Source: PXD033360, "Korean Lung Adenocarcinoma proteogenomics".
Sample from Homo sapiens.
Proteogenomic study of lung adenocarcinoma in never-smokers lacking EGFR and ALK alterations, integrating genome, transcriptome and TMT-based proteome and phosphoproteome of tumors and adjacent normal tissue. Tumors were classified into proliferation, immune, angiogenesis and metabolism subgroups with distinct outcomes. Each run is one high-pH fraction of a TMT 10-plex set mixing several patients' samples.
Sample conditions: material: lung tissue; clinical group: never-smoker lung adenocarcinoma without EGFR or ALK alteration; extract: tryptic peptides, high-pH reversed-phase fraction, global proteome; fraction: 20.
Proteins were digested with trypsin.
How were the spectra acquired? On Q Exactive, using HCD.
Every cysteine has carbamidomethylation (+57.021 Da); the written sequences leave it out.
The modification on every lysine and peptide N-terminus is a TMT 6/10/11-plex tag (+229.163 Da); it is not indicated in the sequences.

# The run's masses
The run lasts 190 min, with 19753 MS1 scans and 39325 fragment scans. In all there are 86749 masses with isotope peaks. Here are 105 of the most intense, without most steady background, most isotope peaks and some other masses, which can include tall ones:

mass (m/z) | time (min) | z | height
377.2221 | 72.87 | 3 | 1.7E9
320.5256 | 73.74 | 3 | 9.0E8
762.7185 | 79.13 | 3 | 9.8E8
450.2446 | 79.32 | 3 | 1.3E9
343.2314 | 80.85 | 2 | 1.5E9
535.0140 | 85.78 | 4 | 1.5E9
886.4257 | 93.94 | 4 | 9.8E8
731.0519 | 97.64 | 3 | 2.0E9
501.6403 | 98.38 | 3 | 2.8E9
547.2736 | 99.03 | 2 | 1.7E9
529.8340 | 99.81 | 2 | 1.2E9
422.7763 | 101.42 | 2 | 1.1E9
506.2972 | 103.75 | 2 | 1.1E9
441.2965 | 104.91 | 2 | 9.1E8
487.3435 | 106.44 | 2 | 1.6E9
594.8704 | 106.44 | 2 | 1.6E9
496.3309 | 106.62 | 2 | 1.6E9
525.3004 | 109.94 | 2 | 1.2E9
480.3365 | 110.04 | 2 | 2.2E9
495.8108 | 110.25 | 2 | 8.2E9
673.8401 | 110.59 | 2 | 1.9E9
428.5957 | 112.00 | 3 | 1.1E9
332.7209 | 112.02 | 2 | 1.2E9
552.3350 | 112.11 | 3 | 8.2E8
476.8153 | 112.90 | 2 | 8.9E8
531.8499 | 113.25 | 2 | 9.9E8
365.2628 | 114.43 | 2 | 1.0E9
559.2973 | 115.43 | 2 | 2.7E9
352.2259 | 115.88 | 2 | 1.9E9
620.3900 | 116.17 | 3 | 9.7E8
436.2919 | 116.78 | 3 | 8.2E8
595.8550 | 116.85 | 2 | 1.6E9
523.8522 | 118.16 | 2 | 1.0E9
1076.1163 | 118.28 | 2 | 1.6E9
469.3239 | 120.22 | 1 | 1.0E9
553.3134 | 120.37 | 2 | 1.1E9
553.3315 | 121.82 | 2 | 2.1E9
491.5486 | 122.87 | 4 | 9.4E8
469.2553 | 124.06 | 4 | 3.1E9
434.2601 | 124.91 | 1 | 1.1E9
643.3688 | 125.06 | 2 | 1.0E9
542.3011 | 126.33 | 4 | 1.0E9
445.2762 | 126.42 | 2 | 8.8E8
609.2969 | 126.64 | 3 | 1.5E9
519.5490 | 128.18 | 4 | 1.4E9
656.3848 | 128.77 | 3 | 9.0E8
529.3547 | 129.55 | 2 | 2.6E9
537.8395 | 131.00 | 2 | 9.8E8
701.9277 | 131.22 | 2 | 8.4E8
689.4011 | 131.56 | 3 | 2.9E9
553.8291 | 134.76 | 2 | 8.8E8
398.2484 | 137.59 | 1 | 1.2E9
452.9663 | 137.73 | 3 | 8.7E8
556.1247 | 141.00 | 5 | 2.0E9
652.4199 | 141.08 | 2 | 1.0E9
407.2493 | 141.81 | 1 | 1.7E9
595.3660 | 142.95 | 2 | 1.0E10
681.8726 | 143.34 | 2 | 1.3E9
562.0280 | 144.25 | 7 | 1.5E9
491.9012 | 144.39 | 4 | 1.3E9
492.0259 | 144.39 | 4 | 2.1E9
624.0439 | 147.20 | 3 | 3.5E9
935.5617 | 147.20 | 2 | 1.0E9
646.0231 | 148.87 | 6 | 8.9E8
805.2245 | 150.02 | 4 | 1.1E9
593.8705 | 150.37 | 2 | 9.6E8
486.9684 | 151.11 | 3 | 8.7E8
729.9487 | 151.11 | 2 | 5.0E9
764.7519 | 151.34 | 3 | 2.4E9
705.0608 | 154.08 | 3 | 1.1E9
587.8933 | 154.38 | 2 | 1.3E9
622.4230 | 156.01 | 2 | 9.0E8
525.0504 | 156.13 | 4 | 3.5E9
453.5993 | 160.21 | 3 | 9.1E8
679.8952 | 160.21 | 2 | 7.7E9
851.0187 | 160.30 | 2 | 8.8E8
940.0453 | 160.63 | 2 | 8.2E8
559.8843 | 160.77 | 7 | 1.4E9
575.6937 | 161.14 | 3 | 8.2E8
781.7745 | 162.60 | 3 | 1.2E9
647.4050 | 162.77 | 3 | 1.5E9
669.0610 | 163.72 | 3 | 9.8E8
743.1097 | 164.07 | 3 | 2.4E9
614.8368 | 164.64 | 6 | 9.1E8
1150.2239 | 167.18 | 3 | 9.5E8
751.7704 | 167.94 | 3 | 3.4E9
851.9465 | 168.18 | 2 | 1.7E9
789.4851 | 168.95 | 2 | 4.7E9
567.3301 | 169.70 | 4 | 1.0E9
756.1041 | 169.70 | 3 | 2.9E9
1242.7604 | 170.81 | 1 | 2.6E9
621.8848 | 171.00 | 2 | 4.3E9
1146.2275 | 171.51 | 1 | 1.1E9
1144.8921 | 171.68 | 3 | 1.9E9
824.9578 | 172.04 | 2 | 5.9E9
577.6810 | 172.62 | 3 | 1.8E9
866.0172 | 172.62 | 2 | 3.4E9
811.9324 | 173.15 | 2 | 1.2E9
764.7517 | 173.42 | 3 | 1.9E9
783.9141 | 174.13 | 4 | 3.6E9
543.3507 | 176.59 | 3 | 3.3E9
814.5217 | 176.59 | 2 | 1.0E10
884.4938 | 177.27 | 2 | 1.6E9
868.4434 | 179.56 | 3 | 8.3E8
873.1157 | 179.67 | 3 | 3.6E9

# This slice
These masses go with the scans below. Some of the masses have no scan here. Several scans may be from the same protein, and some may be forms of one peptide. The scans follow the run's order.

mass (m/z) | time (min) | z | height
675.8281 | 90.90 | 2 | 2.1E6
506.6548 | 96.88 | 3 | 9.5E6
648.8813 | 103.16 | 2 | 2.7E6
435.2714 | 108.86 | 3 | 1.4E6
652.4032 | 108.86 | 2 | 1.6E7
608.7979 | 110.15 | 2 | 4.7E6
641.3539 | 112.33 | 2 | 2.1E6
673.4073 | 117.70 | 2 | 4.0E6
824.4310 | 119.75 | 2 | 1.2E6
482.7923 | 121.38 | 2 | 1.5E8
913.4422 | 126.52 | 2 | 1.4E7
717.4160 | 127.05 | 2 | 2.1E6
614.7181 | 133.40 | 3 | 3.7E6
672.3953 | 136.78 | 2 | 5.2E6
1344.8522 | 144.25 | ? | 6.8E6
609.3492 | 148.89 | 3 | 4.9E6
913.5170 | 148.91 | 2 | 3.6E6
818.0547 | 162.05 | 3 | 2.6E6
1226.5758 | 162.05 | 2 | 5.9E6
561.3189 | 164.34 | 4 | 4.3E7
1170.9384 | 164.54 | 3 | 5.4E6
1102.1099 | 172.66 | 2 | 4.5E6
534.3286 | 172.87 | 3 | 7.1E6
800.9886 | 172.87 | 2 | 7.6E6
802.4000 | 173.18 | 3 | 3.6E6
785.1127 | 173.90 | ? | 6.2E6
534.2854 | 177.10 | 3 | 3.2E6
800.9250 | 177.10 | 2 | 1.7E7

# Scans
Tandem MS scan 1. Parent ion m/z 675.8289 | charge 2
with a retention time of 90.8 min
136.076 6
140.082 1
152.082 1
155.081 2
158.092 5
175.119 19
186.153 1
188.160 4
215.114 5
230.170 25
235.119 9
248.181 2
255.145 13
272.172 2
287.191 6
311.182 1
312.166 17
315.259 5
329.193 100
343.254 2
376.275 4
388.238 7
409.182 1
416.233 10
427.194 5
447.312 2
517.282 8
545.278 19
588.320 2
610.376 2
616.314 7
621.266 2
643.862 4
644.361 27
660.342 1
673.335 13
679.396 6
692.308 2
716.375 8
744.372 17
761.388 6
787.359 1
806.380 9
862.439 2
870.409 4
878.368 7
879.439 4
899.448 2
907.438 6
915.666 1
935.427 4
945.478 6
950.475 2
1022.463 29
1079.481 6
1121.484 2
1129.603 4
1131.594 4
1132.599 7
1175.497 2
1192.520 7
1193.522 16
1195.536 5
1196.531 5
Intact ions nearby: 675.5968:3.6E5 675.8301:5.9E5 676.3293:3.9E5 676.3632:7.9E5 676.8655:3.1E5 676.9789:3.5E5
Sequences that fit:
1) GEEAGAYDGPR	99%
Fragment matches: 136.076 -> immonium Y, 155.081 -> internal GP, 158.092 -> y1-NH3+, 175.119 -> y1+, 230.170 -> whole tag, 255.145 -> y2-NH3+, 272.172 -> y2+, 287.191 -> b1+, 311.182 -> y3-H2O+, 312.166 -> y3-NH3+, 329.193 -> y3+, 388.238 -> a2+, 416.233 -> b2+, 427.194 -> y4-NH3+, 517.282 -> a3+, 545.278 -> b3+, 588.320 -> a4+, 616.314 -> b4+, 673.335 -> b5+, 716.375 -> a6+, 744.372 -> b6+, 806.380 -> y8+, 879.439 -> a7+, 907.438 -> b7+, 935.427 -> y9+, 1022.463 -> b8+, 1079.481 -> b9+

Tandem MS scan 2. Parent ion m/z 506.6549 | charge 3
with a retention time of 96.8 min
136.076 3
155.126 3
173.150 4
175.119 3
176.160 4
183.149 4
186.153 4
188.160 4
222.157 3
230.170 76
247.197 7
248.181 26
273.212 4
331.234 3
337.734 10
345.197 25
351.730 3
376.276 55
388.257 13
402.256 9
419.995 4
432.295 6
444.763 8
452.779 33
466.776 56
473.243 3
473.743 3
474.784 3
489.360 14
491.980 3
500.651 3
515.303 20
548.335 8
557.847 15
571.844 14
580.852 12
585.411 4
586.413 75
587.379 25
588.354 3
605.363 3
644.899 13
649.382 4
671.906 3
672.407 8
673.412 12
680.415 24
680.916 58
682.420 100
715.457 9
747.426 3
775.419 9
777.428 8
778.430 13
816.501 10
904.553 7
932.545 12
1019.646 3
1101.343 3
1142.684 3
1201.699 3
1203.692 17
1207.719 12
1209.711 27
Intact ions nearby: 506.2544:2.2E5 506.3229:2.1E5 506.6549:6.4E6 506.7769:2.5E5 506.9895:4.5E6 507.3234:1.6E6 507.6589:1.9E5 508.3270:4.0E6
Sequences that fit:
1) DKTEPIK	99%
Fragment matches: 230.170 -> whole tag, 345.197 -> b1+, 351.730 -> b2++, 376.276 -> y1+, 402.256 -> b3++, 466.776 -> b4++, 489.360 -> y2+, 500.651 -> precursor-H2O+++, 515.303 -> b5++, 571.844 -> b6++, 586.413 -> y3+, 587.379 -> y6++, 588.354 -> internal KTE, 715.457 -> y4+, 816.501 -> y5+, 904.553 -> a4+, 932.545 -> b4+, 1142.684 -> b6+

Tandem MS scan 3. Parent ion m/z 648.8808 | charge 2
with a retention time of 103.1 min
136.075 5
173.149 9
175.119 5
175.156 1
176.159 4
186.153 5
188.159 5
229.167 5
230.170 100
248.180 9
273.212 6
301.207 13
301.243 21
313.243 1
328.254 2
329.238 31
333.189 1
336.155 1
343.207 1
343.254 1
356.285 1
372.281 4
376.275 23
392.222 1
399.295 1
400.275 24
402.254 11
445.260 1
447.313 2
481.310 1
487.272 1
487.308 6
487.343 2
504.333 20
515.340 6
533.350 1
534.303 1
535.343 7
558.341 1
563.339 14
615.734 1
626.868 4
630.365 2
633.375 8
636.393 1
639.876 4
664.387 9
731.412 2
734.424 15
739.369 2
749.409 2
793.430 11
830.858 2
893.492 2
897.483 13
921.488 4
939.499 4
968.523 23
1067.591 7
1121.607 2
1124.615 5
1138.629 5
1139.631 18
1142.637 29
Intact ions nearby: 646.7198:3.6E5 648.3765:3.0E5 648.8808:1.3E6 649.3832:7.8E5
Sequences that fit:
1) VAYTEQK	99%
Fragment matches: 136.075 -> immonium Y, 230.170 -> whole tag, 301.243 -> a1+, 329.238 -> b1+, 336.155 -> internal AYT, 372.281 -> a2+, 376.275 -> y1+, 400.275 -> b2+, 487.308 -> y2-NH3+, 504.333 -> y2+, 535.343 -> a3+, 563.339 -> b3+, 633.375 -> y3+, 636.393 -> a4+, 639.876 -> precursor-H2O++, 664.387 -> b4+, 734.424 -> y4+, 793.430 -> b5+, 893.492 -> a6+, 897.483 -> y5+, 921.488 -> b6+, 968.523 -> y6+

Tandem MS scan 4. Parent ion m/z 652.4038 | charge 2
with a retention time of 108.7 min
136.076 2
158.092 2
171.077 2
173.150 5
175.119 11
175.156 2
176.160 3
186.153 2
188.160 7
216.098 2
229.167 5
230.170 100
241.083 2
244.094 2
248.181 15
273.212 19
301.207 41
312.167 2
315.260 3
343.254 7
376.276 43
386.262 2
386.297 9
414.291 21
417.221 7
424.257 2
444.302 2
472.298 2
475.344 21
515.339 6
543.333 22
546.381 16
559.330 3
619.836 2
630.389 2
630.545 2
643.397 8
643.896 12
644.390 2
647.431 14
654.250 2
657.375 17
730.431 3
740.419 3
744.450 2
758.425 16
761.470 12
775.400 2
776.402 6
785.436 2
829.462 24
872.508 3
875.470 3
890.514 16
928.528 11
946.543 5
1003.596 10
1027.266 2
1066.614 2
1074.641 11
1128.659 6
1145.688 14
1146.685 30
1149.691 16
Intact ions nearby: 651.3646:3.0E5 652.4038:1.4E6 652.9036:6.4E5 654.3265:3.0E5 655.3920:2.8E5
Sequences that fit:
1) ALENTAVK	99%
Fragment matches: 216.098 -> internal NT, 230.170 -> whole tag, 244.094 -> internal EN, 273.212 -> a1+, 301.207 -> b1+, 376.276 -> y1+, 386.297 -> a2+, 414.291 -> b2+, 475.344 -> y2+, 515.339 -> a3+, 543.333 -> b3+, 546.381 -> y3+, 643.397 -> precursor-H2O++, 643.896 -> precursor-NH3++, 647.431 -> y4+, 657.375 -> b4+, 730.431 -> a5+, 740.419 -> b5-H2O+, 744.450 -> y5-NH3+, 758.425 -> b5+, 761.470 -> y5+, 829.462 -> b6+, 872.508 -> y6-H2O+, 890.514 -> y6+, 928.528 -> b7+, 1003.596 -> y7+

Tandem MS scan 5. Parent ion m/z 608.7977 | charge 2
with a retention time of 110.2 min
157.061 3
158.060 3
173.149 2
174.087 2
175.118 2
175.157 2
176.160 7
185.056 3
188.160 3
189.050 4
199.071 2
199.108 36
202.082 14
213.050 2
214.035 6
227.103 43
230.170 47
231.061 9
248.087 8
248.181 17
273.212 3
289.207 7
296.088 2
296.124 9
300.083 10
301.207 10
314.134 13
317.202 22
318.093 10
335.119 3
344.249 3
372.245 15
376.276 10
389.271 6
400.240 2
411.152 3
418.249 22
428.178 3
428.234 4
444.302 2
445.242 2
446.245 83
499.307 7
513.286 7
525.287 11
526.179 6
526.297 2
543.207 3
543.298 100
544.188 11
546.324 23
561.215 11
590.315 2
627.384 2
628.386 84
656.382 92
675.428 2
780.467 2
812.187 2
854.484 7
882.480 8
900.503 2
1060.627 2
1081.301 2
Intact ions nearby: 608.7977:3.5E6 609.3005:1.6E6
Sequences that fit:
1) SEPIPESND	99%
Fragment matches: 174.087 -> internal SN-CO, 199.108 -> internal EP-CO, 202.082 -> internal SN, 227.103 -> internal EP, 230.170 -> whole tag, 231.061 -> y2-NH3+, 248.087 -> y2+, 289.207 -> a1+, 296.124 -> internal PES-H2O, 314.134 -> internal PES, 317.202 -> b1+, 318.093 -> y3-NH3+, 335.119 -> y3+, 418.249 -> a2+, 428.178 -> internal PESN, 428.234 -> b2-H2O+, 446.245 -> b2+, 525.287 -> b3-H2O+, 543.207 -> y5-H2O+, 543.298 -> b3+, 544.188 -> y5-NH3+, 561.215 -> y5+, 628.386 -> a4+, 656.382 -> b4+, 854.484 -> a6+, 882.480 -> b6+

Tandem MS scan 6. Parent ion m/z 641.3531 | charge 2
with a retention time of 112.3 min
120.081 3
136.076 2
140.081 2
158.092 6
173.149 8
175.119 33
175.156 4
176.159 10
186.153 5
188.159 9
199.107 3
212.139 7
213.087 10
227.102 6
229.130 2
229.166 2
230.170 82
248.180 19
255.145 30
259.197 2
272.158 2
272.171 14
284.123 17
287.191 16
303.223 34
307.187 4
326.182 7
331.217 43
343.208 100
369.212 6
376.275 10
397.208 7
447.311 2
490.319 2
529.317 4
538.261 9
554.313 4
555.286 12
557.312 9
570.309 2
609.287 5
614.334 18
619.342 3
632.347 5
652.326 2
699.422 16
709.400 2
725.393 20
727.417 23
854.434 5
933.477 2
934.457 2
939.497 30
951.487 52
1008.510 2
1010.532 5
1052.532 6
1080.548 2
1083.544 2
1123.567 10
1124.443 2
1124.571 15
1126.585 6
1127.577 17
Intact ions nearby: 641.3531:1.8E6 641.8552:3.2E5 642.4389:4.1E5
Sequences that fit:
1) TPEGLPDAPR	99%
Fragment matches: 158.092 -> y1-NH3+, 175.119 -> y1+, 199.107 -> internal PE-CO, 213.087 -> internal PD, 227.102 -> internal PE, 230.170 -> whole tag, 255.145 -> y2-NH3+, 272.171 -> y2+, 284.123 -> internal PEG, 303.223 -> a1+, 326.182 -> y3-NH3+, 331.217 -> b1+, 343.208 -> y3+, 397.208 -> internal PEGL, 529.317 -> a3+, 538.261 -> y5-NH3+, 555.286 -> y5+, 557.312 -> b3+, 609.287 -> internal PEGLPD, 614.334 -> b4+, 632.347 -> precursor-H2O++, 699.422 -> a5+, 709.400 -> b5-H2O+, 725.393 -> y7+, 727.417 -> b5+, 854.434 -> y8+, 933.477 -> y9-H2O+, 934.457 -> y9-NH3+, 939.497 -> b7+, 951.487 -> y9+, 1010.532 -> b8+

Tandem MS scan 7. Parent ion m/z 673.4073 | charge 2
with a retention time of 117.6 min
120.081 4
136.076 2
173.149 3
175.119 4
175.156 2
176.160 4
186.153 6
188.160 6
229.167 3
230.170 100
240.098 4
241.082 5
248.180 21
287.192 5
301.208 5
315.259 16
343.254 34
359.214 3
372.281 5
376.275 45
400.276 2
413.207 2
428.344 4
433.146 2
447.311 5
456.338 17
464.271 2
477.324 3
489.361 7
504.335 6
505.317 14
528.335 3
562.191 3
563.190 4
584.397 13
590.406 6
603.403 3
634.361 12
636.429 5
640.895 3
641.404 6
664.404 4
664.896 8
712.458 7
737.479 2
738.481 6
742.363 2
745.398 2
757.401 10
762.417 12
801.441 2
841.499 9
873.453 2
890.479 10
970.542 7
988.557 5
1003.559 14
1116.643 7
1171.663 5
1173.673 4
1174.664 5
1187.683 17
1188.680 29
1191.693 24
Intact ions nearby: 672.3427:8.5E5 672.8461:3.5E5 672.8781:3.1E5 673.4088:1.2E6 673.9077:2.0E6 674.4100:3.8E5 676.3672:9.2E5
Sequences that fit:
1) LLQQEEK	99%
Fragment matches: 230.170 -> whole tag, 315.259 -> a1+, 343.254 -> b1+, 376.275 -> y1+, 428.344 -> a2+, 456.338 -> b2+, 505.317 -> y2+, 584.397 -> b3+, 634.361 -> y3+, 664.404 -> precursor-H2O++, 664.896 -> precursor-NH3++, 712.458 -> b4+, 745.398 -> y4-NH3+, 762.417 -> y4+, 841.499 -> b5+, 873.453 -> y5-NH3+, 890.479 -> y5+, 970.542 -> b6+, 1003.559 -> y6+

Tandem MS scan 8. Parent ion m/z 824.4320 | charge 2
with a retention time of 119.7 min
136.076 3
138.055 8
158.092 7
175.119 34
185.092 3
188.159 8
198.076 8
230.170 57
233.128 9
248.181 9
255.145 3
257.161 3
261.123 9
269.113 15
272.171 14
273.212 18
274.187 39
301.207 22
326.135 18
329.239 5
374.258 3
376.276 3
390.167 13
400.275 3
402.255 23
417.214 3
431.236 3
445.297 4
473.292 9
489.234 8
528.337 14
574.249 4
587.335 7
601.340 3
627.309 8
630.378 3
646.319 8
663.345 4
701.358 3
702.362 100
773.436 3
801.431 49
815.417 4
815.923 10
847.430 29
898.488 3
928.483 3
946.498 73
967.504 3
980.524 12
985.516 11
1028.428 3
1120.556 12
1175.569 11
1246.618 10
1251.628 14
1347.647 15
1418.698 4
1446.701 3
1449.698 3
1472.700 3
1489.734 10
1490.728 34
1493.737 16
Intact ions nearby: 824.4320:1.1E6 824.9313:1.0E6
Sequences that fit:
1) ATANDVPSPYEVR	99%
Fragment matches: 136.076 -> immonium Y, 158.092 -> y1-NH3+, 175.119 -> y1+, 185.092 -> internal PS, 230.170 -> whole tag, 233.128 -> internal PY-CO, 257.161 -> y2-NH3+, 261.123 -> internal PY, 273.212 -> a1+, 274.187 -> y2+, 301.207 -> b1+, 374.258 -> a2+, 390.167 -> internal PYE, 402.255 -> b2+, 445.297 -> a3+, 473.292 -> b3+, 489.234 -> internal PYEV, 574.249 -> internal PSPYE, 587.335 -> b4+, 646.319 -> y5-NH3+, 663.345 -> y5+, 702.362 -> b5+, 773.436 -> a6+, 801.431 -> b6+, 815.923 -> precursor-NH3++, 847.430 -> y7+, 898.488 -> b7+, 928.483 -> y8-H2O+, 946.498 -> y8+, 967.504 -> b8-H2O+, 985.516 -> b8+, 1175.569 -> y10+, 1246.618 -> y11+, 1347.647 -> y12+

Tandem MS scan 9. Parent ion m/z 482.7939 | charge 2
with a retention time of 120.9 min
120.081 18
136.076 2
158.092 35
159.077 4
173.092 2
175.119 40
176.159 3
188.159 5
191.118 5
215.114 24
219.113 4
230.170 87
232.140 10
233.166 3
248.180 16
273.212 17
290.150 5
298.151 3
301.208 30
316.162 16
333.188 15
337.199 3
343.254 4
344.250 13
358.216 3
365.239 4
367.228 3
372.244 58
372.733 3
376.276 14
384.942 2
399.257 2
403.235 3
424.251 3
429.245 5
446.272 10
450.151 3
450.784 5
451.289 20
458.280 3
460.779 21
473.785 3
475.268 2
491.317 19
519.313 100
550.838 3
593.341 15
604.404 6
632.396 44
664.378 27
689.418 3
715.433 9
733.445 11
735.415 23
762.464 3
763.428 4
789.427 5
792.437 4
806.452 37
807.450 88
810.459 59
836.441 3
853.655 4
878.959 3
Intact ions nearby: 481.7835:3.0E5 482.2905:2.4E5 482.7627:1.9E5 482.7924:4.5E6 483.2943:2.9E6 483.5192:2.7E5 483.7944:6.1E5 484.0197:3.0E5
Sequences that fit:
1) AAFLTGR	99%
Fragment matches: 120.081 -> immonium F, 158.092 -> y1-NH3+, 159.077 -> internal TG, 175.119 -> y1+, 191.118 -> internal AF-CO, 215.114 -> y2-NH3+, 219.113 -> internal AF, 230.170 -> whole tag, 232.140 -> y2+, 273.212 -> a1+, 301.208 -> b1+, 316.162 -> y3-NH3+, 333.188 -> y3+, 344.250 -> a2+, 372.244 -> b2+, 429.245 -> y4-NH3+, 446.272 -> y4+, 473.785 -> precursor-H2O++, 491.317 -> a3+, 519.313 -> b3+, 593.341 -> y5+, 604.404 -> a4+, 632.396 -> b4+, 664.378 -> y6+, 715.433 -> b5-H2O+, 733.445 -> b5+

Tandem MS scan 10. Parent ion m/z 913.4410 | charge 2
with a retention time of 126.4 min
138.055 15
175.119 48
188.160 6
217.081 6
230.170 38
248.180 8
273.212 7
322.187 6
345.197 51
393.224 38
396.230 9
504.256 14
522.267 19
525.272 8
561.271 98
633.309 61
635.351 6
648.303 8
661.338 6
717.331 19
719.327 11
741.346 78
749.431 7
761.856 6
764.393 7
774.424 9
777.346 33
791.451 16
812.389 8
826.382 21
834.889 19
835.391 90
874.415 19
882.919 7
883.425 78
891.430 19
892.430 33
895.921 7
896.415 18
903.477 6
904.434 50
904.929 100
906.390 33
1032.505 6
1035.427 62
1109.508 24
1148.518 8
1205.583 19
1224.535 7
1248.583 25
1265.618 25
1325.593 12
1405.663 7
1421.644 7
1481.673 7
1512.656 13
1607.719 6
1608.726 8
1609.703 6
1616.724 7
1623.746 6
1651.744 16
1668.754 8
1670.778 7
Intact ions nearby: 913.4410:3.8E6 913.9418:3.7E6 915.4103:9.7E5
Sequences that fit:
1) DTDSEEEIREAFR	99%
Fragment matches: 175.119 -> y1+, 217.081 -> internal TD, 230.170 -> whole tag, 322.187 -> y2+, 345.197 -> b1+, 393.224 -> y3+, 396.230 -> y6++, 504.256 -> y4-H2O+, 522.267 -> y4+, 525.272 -> y8++, 561.271 -> b3+, 633.309 -> y10++, 648.303 -> b4+, 661.338 -> y5-NH3+, 717.331 -> b10++, 741.346 -> y12++, 774.424 -> y6-NH3+, 777.346 -> b5+, 791.451 -> y6+, 826.382 -> b12++, 904.434 -> precursor-H2O++, 904.929 -> precursor-NH3++, 906.390 -> b6+, 1032.505 -> y8-NH3+, 1035.427 -> b7+, 1148.518 -> b8+, 1248.583 -> y10-NH3+, 1265.618 -> y10+, 1481.673 -> y12+

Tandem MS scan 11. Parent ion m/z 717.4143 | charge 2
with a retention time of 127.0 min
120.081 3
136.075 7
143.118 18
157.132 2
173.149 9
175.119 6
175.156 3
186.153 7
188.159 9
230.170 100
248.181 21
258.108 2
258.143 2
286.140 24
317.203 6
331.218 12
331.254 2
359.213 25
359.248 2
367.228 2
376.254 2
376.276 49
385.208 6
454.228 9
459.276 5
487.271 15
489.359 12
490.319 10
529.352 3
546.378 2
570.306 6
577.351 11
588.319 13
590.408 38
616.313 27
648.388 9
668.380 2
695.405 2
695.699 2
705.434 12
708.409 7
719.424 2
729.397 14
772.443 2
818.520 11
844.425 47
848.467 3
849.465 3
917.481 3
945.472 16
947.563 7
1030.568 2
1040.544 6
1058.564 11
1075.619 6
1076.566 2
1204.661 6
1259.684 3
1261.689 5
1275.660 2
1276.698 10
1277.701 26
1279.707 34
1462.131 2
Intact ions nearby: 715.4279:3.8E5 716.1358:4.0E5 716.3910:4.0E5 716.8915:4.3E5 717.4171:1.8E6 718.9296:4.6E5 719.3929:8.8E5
Sequences that fit:
1) EQELDTLK	99%
Fragment matches: 230.170 -> whole tag, 258.108 -> internal QE, 331.218 -> a1+, 359.213 -> b1+, 359.248 -> y1-NH3+, 376.276 -> y1+, 459.276 -> a2+, 487.271 -> b2+, 489.359 -> y2+, 588.319 -> a3+, 590.408 -> y3+, 616.313 -> b3+, 705.434 -> y4+, 708.409 -> precursor-H2O++, 729.397 -> b4+, 818.520 -> y5+, 844.425 -> b5+, 917.481 -> a6+, 945.472 -> b6+, 947.563 -> y6+, 1030.568 -> a7+, 1040.544 -> b7-H2O+, 1058.564 -> b7+, 1075.619 -> y7+

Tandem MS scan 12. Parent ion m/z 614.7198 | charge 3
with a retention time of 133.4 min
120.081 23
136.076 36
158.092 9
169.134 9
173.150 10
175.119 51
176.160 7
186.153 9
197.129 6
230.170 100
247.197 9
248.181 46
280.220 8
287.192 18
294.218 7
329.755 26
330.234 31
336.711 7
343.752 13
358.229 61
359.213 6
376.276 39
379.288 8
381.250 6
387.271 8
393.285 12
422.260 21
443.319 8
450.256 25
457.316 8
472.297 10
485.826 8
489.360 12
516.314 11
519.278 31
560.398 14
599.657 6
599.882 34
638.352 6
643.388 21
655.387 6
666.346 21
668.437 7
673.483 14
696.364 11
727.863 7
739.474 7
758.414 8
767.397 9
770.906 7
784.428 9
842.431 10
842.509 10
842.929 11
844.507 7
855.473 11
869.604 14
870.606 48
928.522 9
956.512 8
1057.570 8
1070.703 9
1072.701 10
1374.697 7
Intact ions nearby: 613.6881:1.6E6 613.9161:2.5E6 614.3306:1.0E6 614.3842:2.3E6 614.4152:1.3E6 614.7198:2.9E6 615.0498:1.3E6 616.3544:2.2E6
Sequences that fit:
1) KVVQGIDLNQIR via the M+1 peak	99%
Fragment matches: 158.092 -> y1-NH3+, 175.119 -> y1+, 230.170 -> whole tag, 294.218 -> b1++, 343.752 -> b2++, 393.285 -> b3++, 457.316 -> b4++, 485.826 -> b5++, 599.882 -> b7++, 643.388 -> y5+, 758.414 -> y6+, 928.522 -> y8+

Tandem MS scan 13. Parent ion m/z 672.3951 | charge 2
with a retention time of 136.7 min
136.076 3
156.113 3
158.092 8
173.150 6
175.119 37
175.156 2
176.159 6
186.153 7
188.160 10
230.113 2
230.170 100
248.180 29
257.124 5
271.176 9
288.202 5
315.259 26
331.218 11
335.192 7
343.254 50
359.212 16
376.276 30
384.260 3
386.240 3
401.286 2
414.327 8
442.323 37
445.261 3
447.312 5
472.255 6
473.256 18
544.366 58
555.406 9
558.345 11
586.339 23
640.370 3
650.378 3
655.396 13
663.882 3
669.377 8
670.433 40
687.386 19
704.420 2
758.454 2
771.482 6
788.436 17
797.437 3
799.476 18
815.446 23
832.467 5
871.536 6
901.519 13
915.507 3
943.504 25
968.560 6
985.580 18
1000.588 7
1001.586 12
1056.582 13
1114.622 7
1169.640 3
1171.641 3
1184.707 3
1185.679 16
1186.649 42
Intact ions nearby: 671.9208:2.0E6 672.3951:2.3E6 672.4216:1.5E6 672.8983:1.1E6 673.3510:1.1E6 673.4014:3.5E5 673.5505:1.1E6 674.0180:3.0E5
Sequences that fit:
1) ENLTQQLLR	99%
Fragment matches: 158.092 -> y1-NH3+, 175.119 -> y1+, 230.170 -> whole tag, 271.176 -> y2-NH3+, 288.202 -> y2+, 331.218 -> a1+, 359.212 -> b1+, 384.260 -> y3-NH3+, 401.286 -> y3+, 445.261 -> a2+, 473.256 -> b2+, 558.345 -> a3+, 586.339 -> b3+, 663.882 -> precursor-NH3++, 669.377 -> b4-H2O+, 687.386 -> b4+, 758.454 -> y6+, 797.437 -> b5-H2O+, 815.446 -> b5+, 871.536 -> y7+, 915.507 -> a6+, 943.504 -> b6+, 968.560 -> y8-NH3+, 985.580 -> y8+, 1056.582 -> b7+
Probable co-eluting peptide: LVIDEPAK (2+), giving 376.276 -> y1+, 442.323 -> b2+, 447.312 -> y2+, 544.366 -> y3+, 555.406 -> b3+, 670.433 -> b4+, 788.436 -> y5+, 799.476 -> b5+, 901.519 -> y6+, 1000.588 -> y7+

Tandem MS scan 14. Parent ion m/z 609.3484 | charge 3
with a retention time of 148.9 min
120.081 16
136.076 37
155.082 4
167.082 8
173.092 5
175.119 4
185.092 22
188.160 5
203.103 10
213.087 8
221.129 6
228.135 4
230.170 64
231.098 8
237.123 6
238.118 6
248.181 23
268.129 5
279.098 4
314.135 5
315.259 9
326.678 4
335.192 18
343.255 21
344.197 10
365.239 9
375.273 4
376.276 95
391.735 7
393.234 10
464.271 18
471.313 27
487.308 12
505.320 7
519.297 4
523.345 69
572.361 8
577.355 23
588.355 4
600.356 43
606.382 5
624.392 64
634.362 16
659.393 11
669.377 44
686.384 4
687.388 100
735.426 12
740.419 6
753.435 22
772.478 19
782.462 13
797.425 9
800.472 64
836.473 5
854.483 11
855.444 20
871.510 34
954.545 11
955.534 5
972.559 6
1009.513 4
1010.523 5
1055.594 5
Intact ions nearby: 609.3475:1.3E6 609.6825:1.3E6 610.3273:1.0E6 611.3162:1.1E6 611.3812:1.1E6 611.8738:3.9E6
Sequences that fit:
1) LQESLATTETFK	99%
Fragment matches: 120.081 -> immonium F, 155.082 -> internal AT-H2O, 173.092 -> internal AT, 185.092 -> internal TT-H2O, 203.103 -> internal TT, 213.087 -> internal TE-H2O, 230.170 -> whole tag, 231.098 -> internal TE, 315.259 -> a1+, 343.255 -> b1+, 376.276 -> y1+, 471.313 -> b2+, 523.345 -> y2+, 572.361 -> a3+, 600.356 -> b3+, 606.382 -> y3-H2O+, 624.392 -> y3+, 659.393 -> a4+, 669.377 -> b4-H2O+, 687.388 -> b4+, 735.426 -> y4-H2O+, 753.435 -> y4+, 772.478 -> a5+, 782.462 -> b5-H2O+, 800.472 -> b5+, 836.473 -> y5-H2O+, 854.483 -> y5+, 871.510 -> b6+, 954.545 -> b7-H2O+, 955.534 -> y6+, 972.559 -> b7+, 1055.594 -> b8-H2O+

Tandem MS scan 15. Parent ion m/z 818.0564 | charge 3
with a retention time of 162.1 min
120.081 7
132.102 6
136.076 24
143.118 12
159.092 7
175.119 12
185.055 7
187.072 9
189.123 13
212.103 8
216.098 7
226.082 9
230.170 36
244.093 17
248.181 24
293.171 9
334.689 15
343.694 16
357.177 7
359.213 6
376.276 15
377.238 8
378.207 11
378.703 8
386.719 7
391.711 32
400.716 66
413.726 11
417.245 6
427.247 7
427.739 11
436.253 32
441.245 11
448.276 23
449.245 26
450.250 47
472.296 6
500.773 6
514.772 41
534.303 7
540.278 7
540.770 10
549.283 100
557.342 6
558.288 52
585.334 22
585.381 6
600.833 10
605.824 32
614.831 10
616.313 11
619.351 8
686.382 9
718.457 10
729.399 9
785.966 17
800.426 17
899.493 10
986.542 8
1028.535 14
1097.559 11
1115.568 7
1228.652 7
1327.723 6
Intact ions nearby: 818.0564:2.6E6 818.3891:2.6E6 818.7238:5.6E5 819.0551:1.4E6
Sequences that fit:
1) FAHTNVESLVNEYDDNGEGI	99%
Fragment matches: 120.081 -> immonium F, 132.102 -> y1+, 136.076 -> immonium Y, 187.072 -> internal GE, 189.123 -> y2+, 216.098 -> internal TN, 226.082 -> internal NE-H2O, 230.170 -> whole tag, 244.093 -> internal NE, 293.171 -> b3++, 334.689 -> b4-H2O++, 343.694 -> b4++, 357.177 -> y4-H2O+, 377.238 -> b1+, 391.711 -> b5-H2O++, 400.716 -> b5++, 441.245 -> b6-H2O++, 448.276 -> b2+, 450.250 -> b6++, 514.772 -> b7++, 549.283 -> b8-H2O++, 557.342 -> a3+, 558.288 -> b8++, 585.334 -> b3+, 605.824 -> b9-H2O++, 614.831 -> b9++, 686.382 -> b4+, 800.426 -> b5+, 899.493 -> b6+, 1028.535 -> b7+, 1097.559 -> b8-H2O+, 1115.568 -> b8+, 1228.652 -> b9+, 1327.723 -> b10+

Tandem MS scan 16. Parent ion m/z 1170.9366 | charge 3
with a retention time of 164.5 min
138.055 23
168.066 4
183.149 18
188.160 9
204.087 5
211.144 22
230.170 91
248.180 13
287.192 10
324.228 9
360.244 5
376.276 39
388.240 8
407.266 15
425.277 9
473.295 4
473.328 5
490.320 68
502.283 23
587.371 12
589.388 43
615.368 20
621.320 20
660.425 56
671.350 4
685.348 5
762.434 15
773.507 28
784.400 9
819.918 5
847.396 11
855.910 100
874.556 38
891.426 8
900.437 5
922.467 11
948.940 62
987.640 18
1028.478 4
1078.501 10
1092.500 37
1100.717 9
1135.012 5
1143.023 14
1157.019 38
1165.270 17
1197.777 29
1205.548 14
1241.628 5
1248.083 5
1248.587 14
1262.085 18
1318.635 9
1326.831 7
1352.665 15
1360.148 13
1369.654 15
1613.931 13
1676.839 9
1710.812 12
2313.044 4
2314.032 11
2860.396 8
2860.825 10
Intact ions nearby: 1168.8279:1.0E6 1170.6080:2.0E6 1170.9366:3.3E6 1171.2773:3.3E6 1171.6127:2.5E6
Sequences that fit:
1) GTNLFCYRQPEDADTGEEPLLTIAVNK via the M+1 peak	99%
Fragment matches: 183.149 -> internal PL-CO, 211.144 -> internal PL, 230.170 -> whole tag, 287.192 -> b1+, 324.228 -> internal PLL, 360.244 -> a2+, 376.276 -> y1+, 388.240 -> b2+, 425.277 -> internal PLLT, 473.295 -> y2-NH3+, 490.320 -> y2+, 502.283 -> b3+, 587.371 -> a4+, 589.388 -> y3+, 615.368 -> b4+, 621.320 -> b8++, 660.425 -> y4+, 685.348 -> b9++, 762.434 -> b5+, 773.507 -> y5+, 847.396 -> b12-NH3++, 855.910 -> b12++, 874.556 -> y6+, 891.426 -> b13++, 922.467 -> b6+, 948.940 -> b14++, 987.640 -> y7+, 1092.500 -> b17++, 1100.717 -> y8+, 1157.019 -> b18++, 1197.777 -> y9+, 1205.548 -> b19++, 1241.628 -> b8+, 1262.085 -> b20++, 1318.635 -> b21++, 1326.831 -> y10+, 1352.665 -> b9-NH3+, 1360.148 -> b22-H2O++, 1613.931 -> y13+, 1710.812 -> b12+, 2313.044 -> b18+, 2314.032 -> b18+ iso1

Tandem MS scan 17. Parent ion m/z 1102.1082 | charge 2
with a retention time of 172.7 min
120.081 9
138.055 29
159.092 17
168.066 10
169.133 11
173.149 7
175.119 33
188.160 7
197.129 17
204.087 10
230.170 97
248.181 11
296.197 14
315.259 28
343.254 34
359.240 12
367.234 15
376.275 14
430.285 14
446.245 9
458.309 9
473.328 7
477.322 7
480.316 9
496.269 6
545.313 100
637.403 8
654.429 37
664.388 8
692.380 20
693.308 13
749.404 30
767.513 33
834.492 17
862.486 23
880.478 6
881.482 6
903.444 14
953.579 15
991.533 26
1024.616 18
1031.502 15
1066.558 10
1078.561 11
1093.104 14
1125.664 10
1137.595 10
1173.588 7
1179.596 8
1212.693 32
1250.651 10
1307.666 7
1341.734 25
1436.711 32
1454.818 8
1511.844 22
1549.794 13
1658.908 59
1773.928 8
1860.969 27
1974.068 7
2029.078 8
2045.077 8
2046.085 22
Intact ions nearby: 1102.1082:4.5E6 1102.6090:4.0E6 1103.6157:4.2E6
Sequences that fit:
1) LSDFGLESTAGEIPVVAIR	99%
Fragment matches: 120.081 -> immonium F, 169.133 -> internal PV-CO, 175.119 -> y1+, 197.129 -> internal PV, 230.170 -> whole tag, 296.197 -> internal PVV, 315.259 -> a1+, 343.254 -> b1+, 359.240 -> y3+, 367.234 -> internal PVVA, 430.285 -> b2+, 458.309 -> y4+, 480.316 -> internal PVVAI, 545.313 -> b3+, 637.403 -> y6-NH3+, 654.429 -> y6+, 664.388 -> a4+, 692.380 -> b4+, 749.404 -> b5+, 767.513 -> y7+, 834.492 -> a6+, 862.486 -> b6+, 953.579 -> y9+, 991.533 -> b7+, 1024.616 -> y10+, 1078.561 -> b8+, 1093.104 -> precursor-H2O++, 1125.664 -> y11+, 1212.693 -> y12+, 1250.651 -> b10+, 1307.666 -> b11+, 1341.734 -> y13+, 1436.711 -> b12+, 1454.818 -> y14+, 1511.844 -> y15+, 1549.794 -> b13+, 1658.908 -> y16+, 1773.928 -> y17+, 1860.969 -> y18+

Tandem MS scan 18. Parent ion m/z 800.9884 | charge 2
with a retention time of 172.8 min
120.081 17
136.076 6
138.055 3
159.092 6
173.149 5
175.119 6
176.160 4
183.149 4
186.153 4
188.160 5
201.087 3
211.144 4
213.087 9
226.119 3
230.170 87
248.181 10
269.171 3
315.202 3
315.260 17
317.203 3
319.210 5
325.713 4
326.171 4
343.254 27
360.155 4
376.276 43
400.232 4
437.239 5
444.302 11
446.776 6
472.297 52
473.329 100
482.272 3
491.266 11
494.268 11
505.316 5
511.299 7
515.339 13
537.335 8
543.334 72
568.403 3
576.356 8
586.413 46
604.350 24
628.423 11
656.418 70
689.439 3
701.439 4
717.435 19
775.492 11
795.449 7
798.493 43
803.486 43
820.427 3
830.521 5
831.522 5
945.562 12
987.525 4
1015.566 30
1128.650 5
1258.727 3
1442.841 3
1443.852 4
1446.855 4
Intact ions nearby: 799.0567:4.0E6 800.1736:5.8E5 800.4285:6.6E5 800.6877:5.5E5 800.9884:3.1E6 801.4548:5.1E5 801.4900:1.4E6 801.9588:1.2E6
Sequences that fit:
1) LEALFPDLPK	99%
Fragment matches: 120.081 -> immonium F, 183.149 -> internal LP-CO, 201.087 -> internal EA, 211.144 -> internal LP, 213.087 -> internal PD, 230.170 -> whole tag, 315.260 -> a1+, 326.171 -> internal PDL, 343.254 -> b1+, 360.155 -> internal FPD, 376.276 -> y1+, 444.302 -> a2+, 472.297 -> b2+, 473.329 -> y2+, 515.339 -> a3+, 543.334 -> b3+, 568.403 -> y3-H2O+, 586.413 -> y3+, 628.423 -> a4+, 656.418 -> b4+, 701.439 -> y4+, 775.492 -> a5+, 798.493 -> y5+, 803.486 -> b5+, 945.562 -> y6+, 1015.566 -> b7+, 1128.650 -> b8+, 1258.727 -> y9+

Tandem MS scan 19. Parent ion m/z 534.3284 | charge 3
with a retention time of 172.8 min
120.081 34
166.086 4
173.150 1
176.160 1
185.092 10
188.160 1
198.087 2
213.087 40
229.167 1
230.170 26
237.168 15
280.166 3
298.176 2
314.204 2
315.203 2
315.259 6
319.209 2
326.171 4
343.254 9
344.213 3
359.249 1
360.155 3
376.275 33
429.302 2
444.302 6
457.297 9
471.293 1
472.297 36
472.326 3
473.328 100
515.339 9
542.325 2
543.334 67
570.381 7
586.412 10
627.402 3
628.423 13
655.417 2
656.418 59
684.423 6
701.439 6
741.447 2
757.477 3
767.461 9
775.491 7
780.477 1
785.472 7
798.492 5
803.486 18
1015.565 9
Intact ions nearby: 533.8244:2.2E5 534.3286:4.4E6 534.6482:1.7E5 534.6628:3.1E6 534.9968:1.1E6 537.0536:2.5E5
The same neutral mass as scan 18, at another charge and at about the same time. Recurring here: scan 18's b4+, b5+, b7+, y1+, y2+, y3+, y4+ and y5+.
Sequences that fit:
1) LEALFPDLPK	99%
Fragment matches: 120.081 -> immonium F, 185.092 -> internal PD-CO, 213.087 -> internal PD, 230.170 -> whole tag, 237.168 -> y2++, 315.259 -> a1+, 326.171 -> internal PDL, 343.254 -> b1+, 359.249 -> y1-NH3+, 360.155 -> internal FPD, 376.275 -> y1+, 444.302 -> a2+, 472.297 -> b2+, 473.328 -> y2+, 515.339 -> a3+, 543.334 -> b3+, 586.412 -> y3+, 628.423 -> a4+, 656.418 -> b4+, 701.439 -> y4+, 775.491 -> a5+, 780.477 -> y5-H2O+, 785.472 -> b5-H2O+, 798.492 -> y5+, 803.486 -> b5+, 1015.565 -> b7+

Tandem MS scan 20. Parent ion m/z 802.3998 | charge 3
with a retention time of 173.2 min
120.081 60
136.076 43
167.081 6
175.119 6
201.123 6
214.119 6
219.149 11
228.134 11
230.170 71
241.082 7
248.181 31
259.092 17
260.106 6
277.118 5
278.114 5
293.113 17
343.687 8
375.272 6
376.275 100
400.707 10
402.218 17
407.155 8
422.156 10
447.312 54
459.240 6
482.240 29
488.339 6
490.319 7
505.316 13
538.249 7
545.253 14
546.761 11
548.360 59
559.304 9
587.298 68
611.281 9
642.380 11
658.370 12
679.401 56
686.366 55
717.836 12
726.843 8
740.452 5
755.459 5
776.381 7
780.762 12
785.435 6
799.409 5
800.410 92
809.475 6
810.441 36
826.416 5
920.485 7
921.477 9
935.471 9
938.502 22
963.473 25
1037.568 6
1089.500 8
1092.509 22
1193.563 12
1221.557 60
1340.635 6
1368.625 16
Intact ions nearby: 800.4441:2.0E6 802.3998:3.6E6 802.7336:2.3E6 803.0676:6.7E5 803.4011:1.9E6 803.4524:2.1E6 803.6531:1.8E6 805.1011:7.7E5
Sequences that fit:
1) GDGQVNYEEFVQMMTAK	99%
Fragment matches: 120.081 -> immonium F, 136.076 -> immonium Y, 214.119 -> internal VN, 228.134 -> internal QV, 230.170 -> whole tag, 241.082 -> internal EE-H2O, 259.092 -> internal EE, 260.106 -> internal QM, 277.118 -> internal EF, 278.114 -> internal NY, 293.113 -> internal YE, 376.275 -> y1+, 402.218 -> b2+, 407.155 -> internal NYE, 422.156 -> internal YEE, 447.312 -> y2+, 459.240 -> b3+, 548.360 -> y3+, 559.304 -> a4+, 587.298 -> b4+, 658.370 -> a5+, 679.401 -> y4+, 686.366 -> b5+, 800.410 -> b6+, 810.441 -> y5+, 920.485 -> y6-H2O+, 921.477 -> y6-NH3+, 938.502 -> y6+, 963.473 -> b7+, 1037.568 -> y7+, 1092.509 -> b8+, 1193.563 -> a9+, 1221.557 -> b9+, 1340.635 -> a10+, 1368.625 -> b10+

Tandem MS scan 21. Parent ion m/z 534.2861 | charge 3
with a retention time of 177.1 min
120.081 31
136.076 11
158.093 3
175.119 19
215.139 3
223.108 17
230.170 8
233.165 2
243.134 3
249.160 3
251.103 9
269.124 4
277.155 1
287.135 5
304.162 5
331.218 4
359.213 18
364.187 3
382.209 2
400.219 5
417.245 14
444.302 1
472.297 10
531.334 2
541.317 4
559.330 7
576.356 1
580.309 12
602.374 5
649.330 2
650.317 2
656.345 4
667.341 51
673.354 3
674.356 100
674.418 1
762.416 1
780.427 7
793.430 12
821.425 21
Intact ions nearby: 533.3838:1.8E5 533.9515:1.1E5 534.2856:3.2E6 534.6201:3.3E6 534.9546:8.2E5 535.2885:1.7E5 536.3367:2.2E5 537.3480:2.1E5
Sequences that fit:
1) ELSDFISYLQ(+0.98)R	99%
Fragment matches: 120.081 -> immonium F, 136.076 -> immonium Y, 158.093 -> y1-NH3+, 175.119 -> y1+, 215.139 -> internal LQ(+0.98)-CO, 223.108 -> internal SY-CO, 230.170 -> whole tag, 243.134 -> internal LQ(+0.98), 249.160 -> internal YL-CO, 251.103 -> internal SY, 277.155 -> internal YL, 287.135 -> y2-NH3+, 304.162 -> y2+, 331.218 -> a1+, 359.213 -> b1+, 364.187 -> internal ISY, 400.219 -> y3-NH3+, 417.245 -> y3+, 444.302 -> a2+, 472.297 -> b2+, 531.334 -> a3+, 541.317 -> b3-H2O+, 559.330 -> b3+, 580.309 -> y4+, 649.330 -> y5-H2O+, 650.317 -> y5-NH3+, 656.345 -> b4-H2O+, 667.341 -> y5+, 674.356 -> b4+, 762.416 -> y6-H2O+, 780.427 -> y6+, 793.430 -> a5+, 821.425 -> b5+

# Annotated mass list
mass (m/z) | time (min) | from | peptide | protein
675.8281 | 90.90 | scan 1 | GEEAGAYDGPR | PDIA3
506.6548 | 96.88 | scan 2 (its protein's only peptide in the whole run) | DKTEPIK | DBT (rests on one peptide)
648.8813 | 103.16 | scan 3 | VAYTEQK | PDIA3
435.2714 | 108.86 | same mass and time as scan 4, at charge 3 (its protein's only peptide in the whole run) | ALENTAVK | TPP2 (rests on one peptide)
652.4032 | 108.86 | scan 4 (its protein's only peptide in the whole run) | ALENTAVK | TPP2 (rests on one peptide)
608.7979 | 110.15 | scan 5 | SEPIPESND | PDIA3
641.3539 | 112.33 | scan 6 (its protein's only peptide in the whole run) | TPEGLPDAPR | SORL1 (rests on one peptide)
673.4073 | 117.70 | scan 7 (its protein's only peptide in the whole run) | LLQQEEK | NOL10 (rests on one peptide)
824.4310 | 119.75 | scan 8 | ATANDVPSPYEVR | PDIA3
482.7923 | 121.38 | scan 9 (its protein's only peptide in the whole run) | AAFLTGR | ARSD (or a close relative) (rests on one peptide)
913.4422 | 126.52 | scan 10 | DTDSEEEIREAFR | CALM1
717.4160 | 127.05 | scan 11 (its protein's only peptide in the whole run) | EQELDTLK | TOP2A (rests on one peptide)
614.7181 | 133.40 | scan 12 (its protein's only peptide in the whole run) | KVVQGIDLNQIR via the M+1 peak | FGGY (rests on one peptide)
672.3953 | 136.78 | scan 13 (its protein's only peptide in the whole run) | ENLTQQLLR | PHLDB2 (rests on one peptide)
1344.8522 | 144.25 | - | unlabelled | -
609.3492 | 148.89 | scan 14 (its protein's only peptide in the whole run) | LQESLATTETFK | SLC27A3 (rests on one peptide)
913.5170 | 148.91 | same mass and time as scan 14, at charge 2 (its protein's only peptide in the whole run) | LQESLATTETFK | SLC27A3 (rests on one peptide)
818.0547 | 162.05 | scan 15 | FAHTNVESLVNEYDDNGEGI | PDIA3
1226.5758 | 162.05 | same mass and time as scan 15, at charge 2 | FAHTNVESLVNEYDDNGEGI | PDIA3
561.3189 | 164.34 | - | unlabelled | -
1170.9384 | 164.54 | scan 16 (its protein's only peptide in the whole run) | GTNLFCYRQPEDADTGEEPLLTIAVNK via the M+1 peak | RTKN (rests on one peptide)
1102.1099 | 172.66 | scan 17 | LSDFGLESTAGEIPVVAIR | PDIA3
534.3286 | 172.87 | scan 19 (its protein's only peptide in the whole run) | LEALFPDLPK | PRUNE1 (rests on one peptide)
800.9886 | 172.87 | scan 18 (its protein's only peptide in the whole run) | LEALFPDLPK | PRUNE1 (rests on one peptide)
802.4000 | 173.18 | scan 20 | GDGQVNYEEFVQMMTAK | CALM1
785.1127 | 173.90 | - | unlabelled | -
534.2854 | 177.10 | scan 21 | ELSDFISYLQ(+0.98)R | PDIA3
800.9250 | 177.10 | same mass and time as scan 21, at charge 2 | ELSDFISYLQ(+0.98)R | PDIA3

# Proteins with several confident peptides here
- Scans 1, 3, 5, 8, 15, 17 and 21: 7 peptides of Protein disulfide-isomerase A3 (PDIA3, P30101). These scans cover residues 109-119, 184-203, 220-226, 311-329, 367-375, 436-448 and 472-482 of its 505 residues.
- Scans 10 and 20: 2 peptides of Calmodulin-1 (CALM1, P0DP23). These scans cover residues 79-91 and 133-149 of its 149 residues.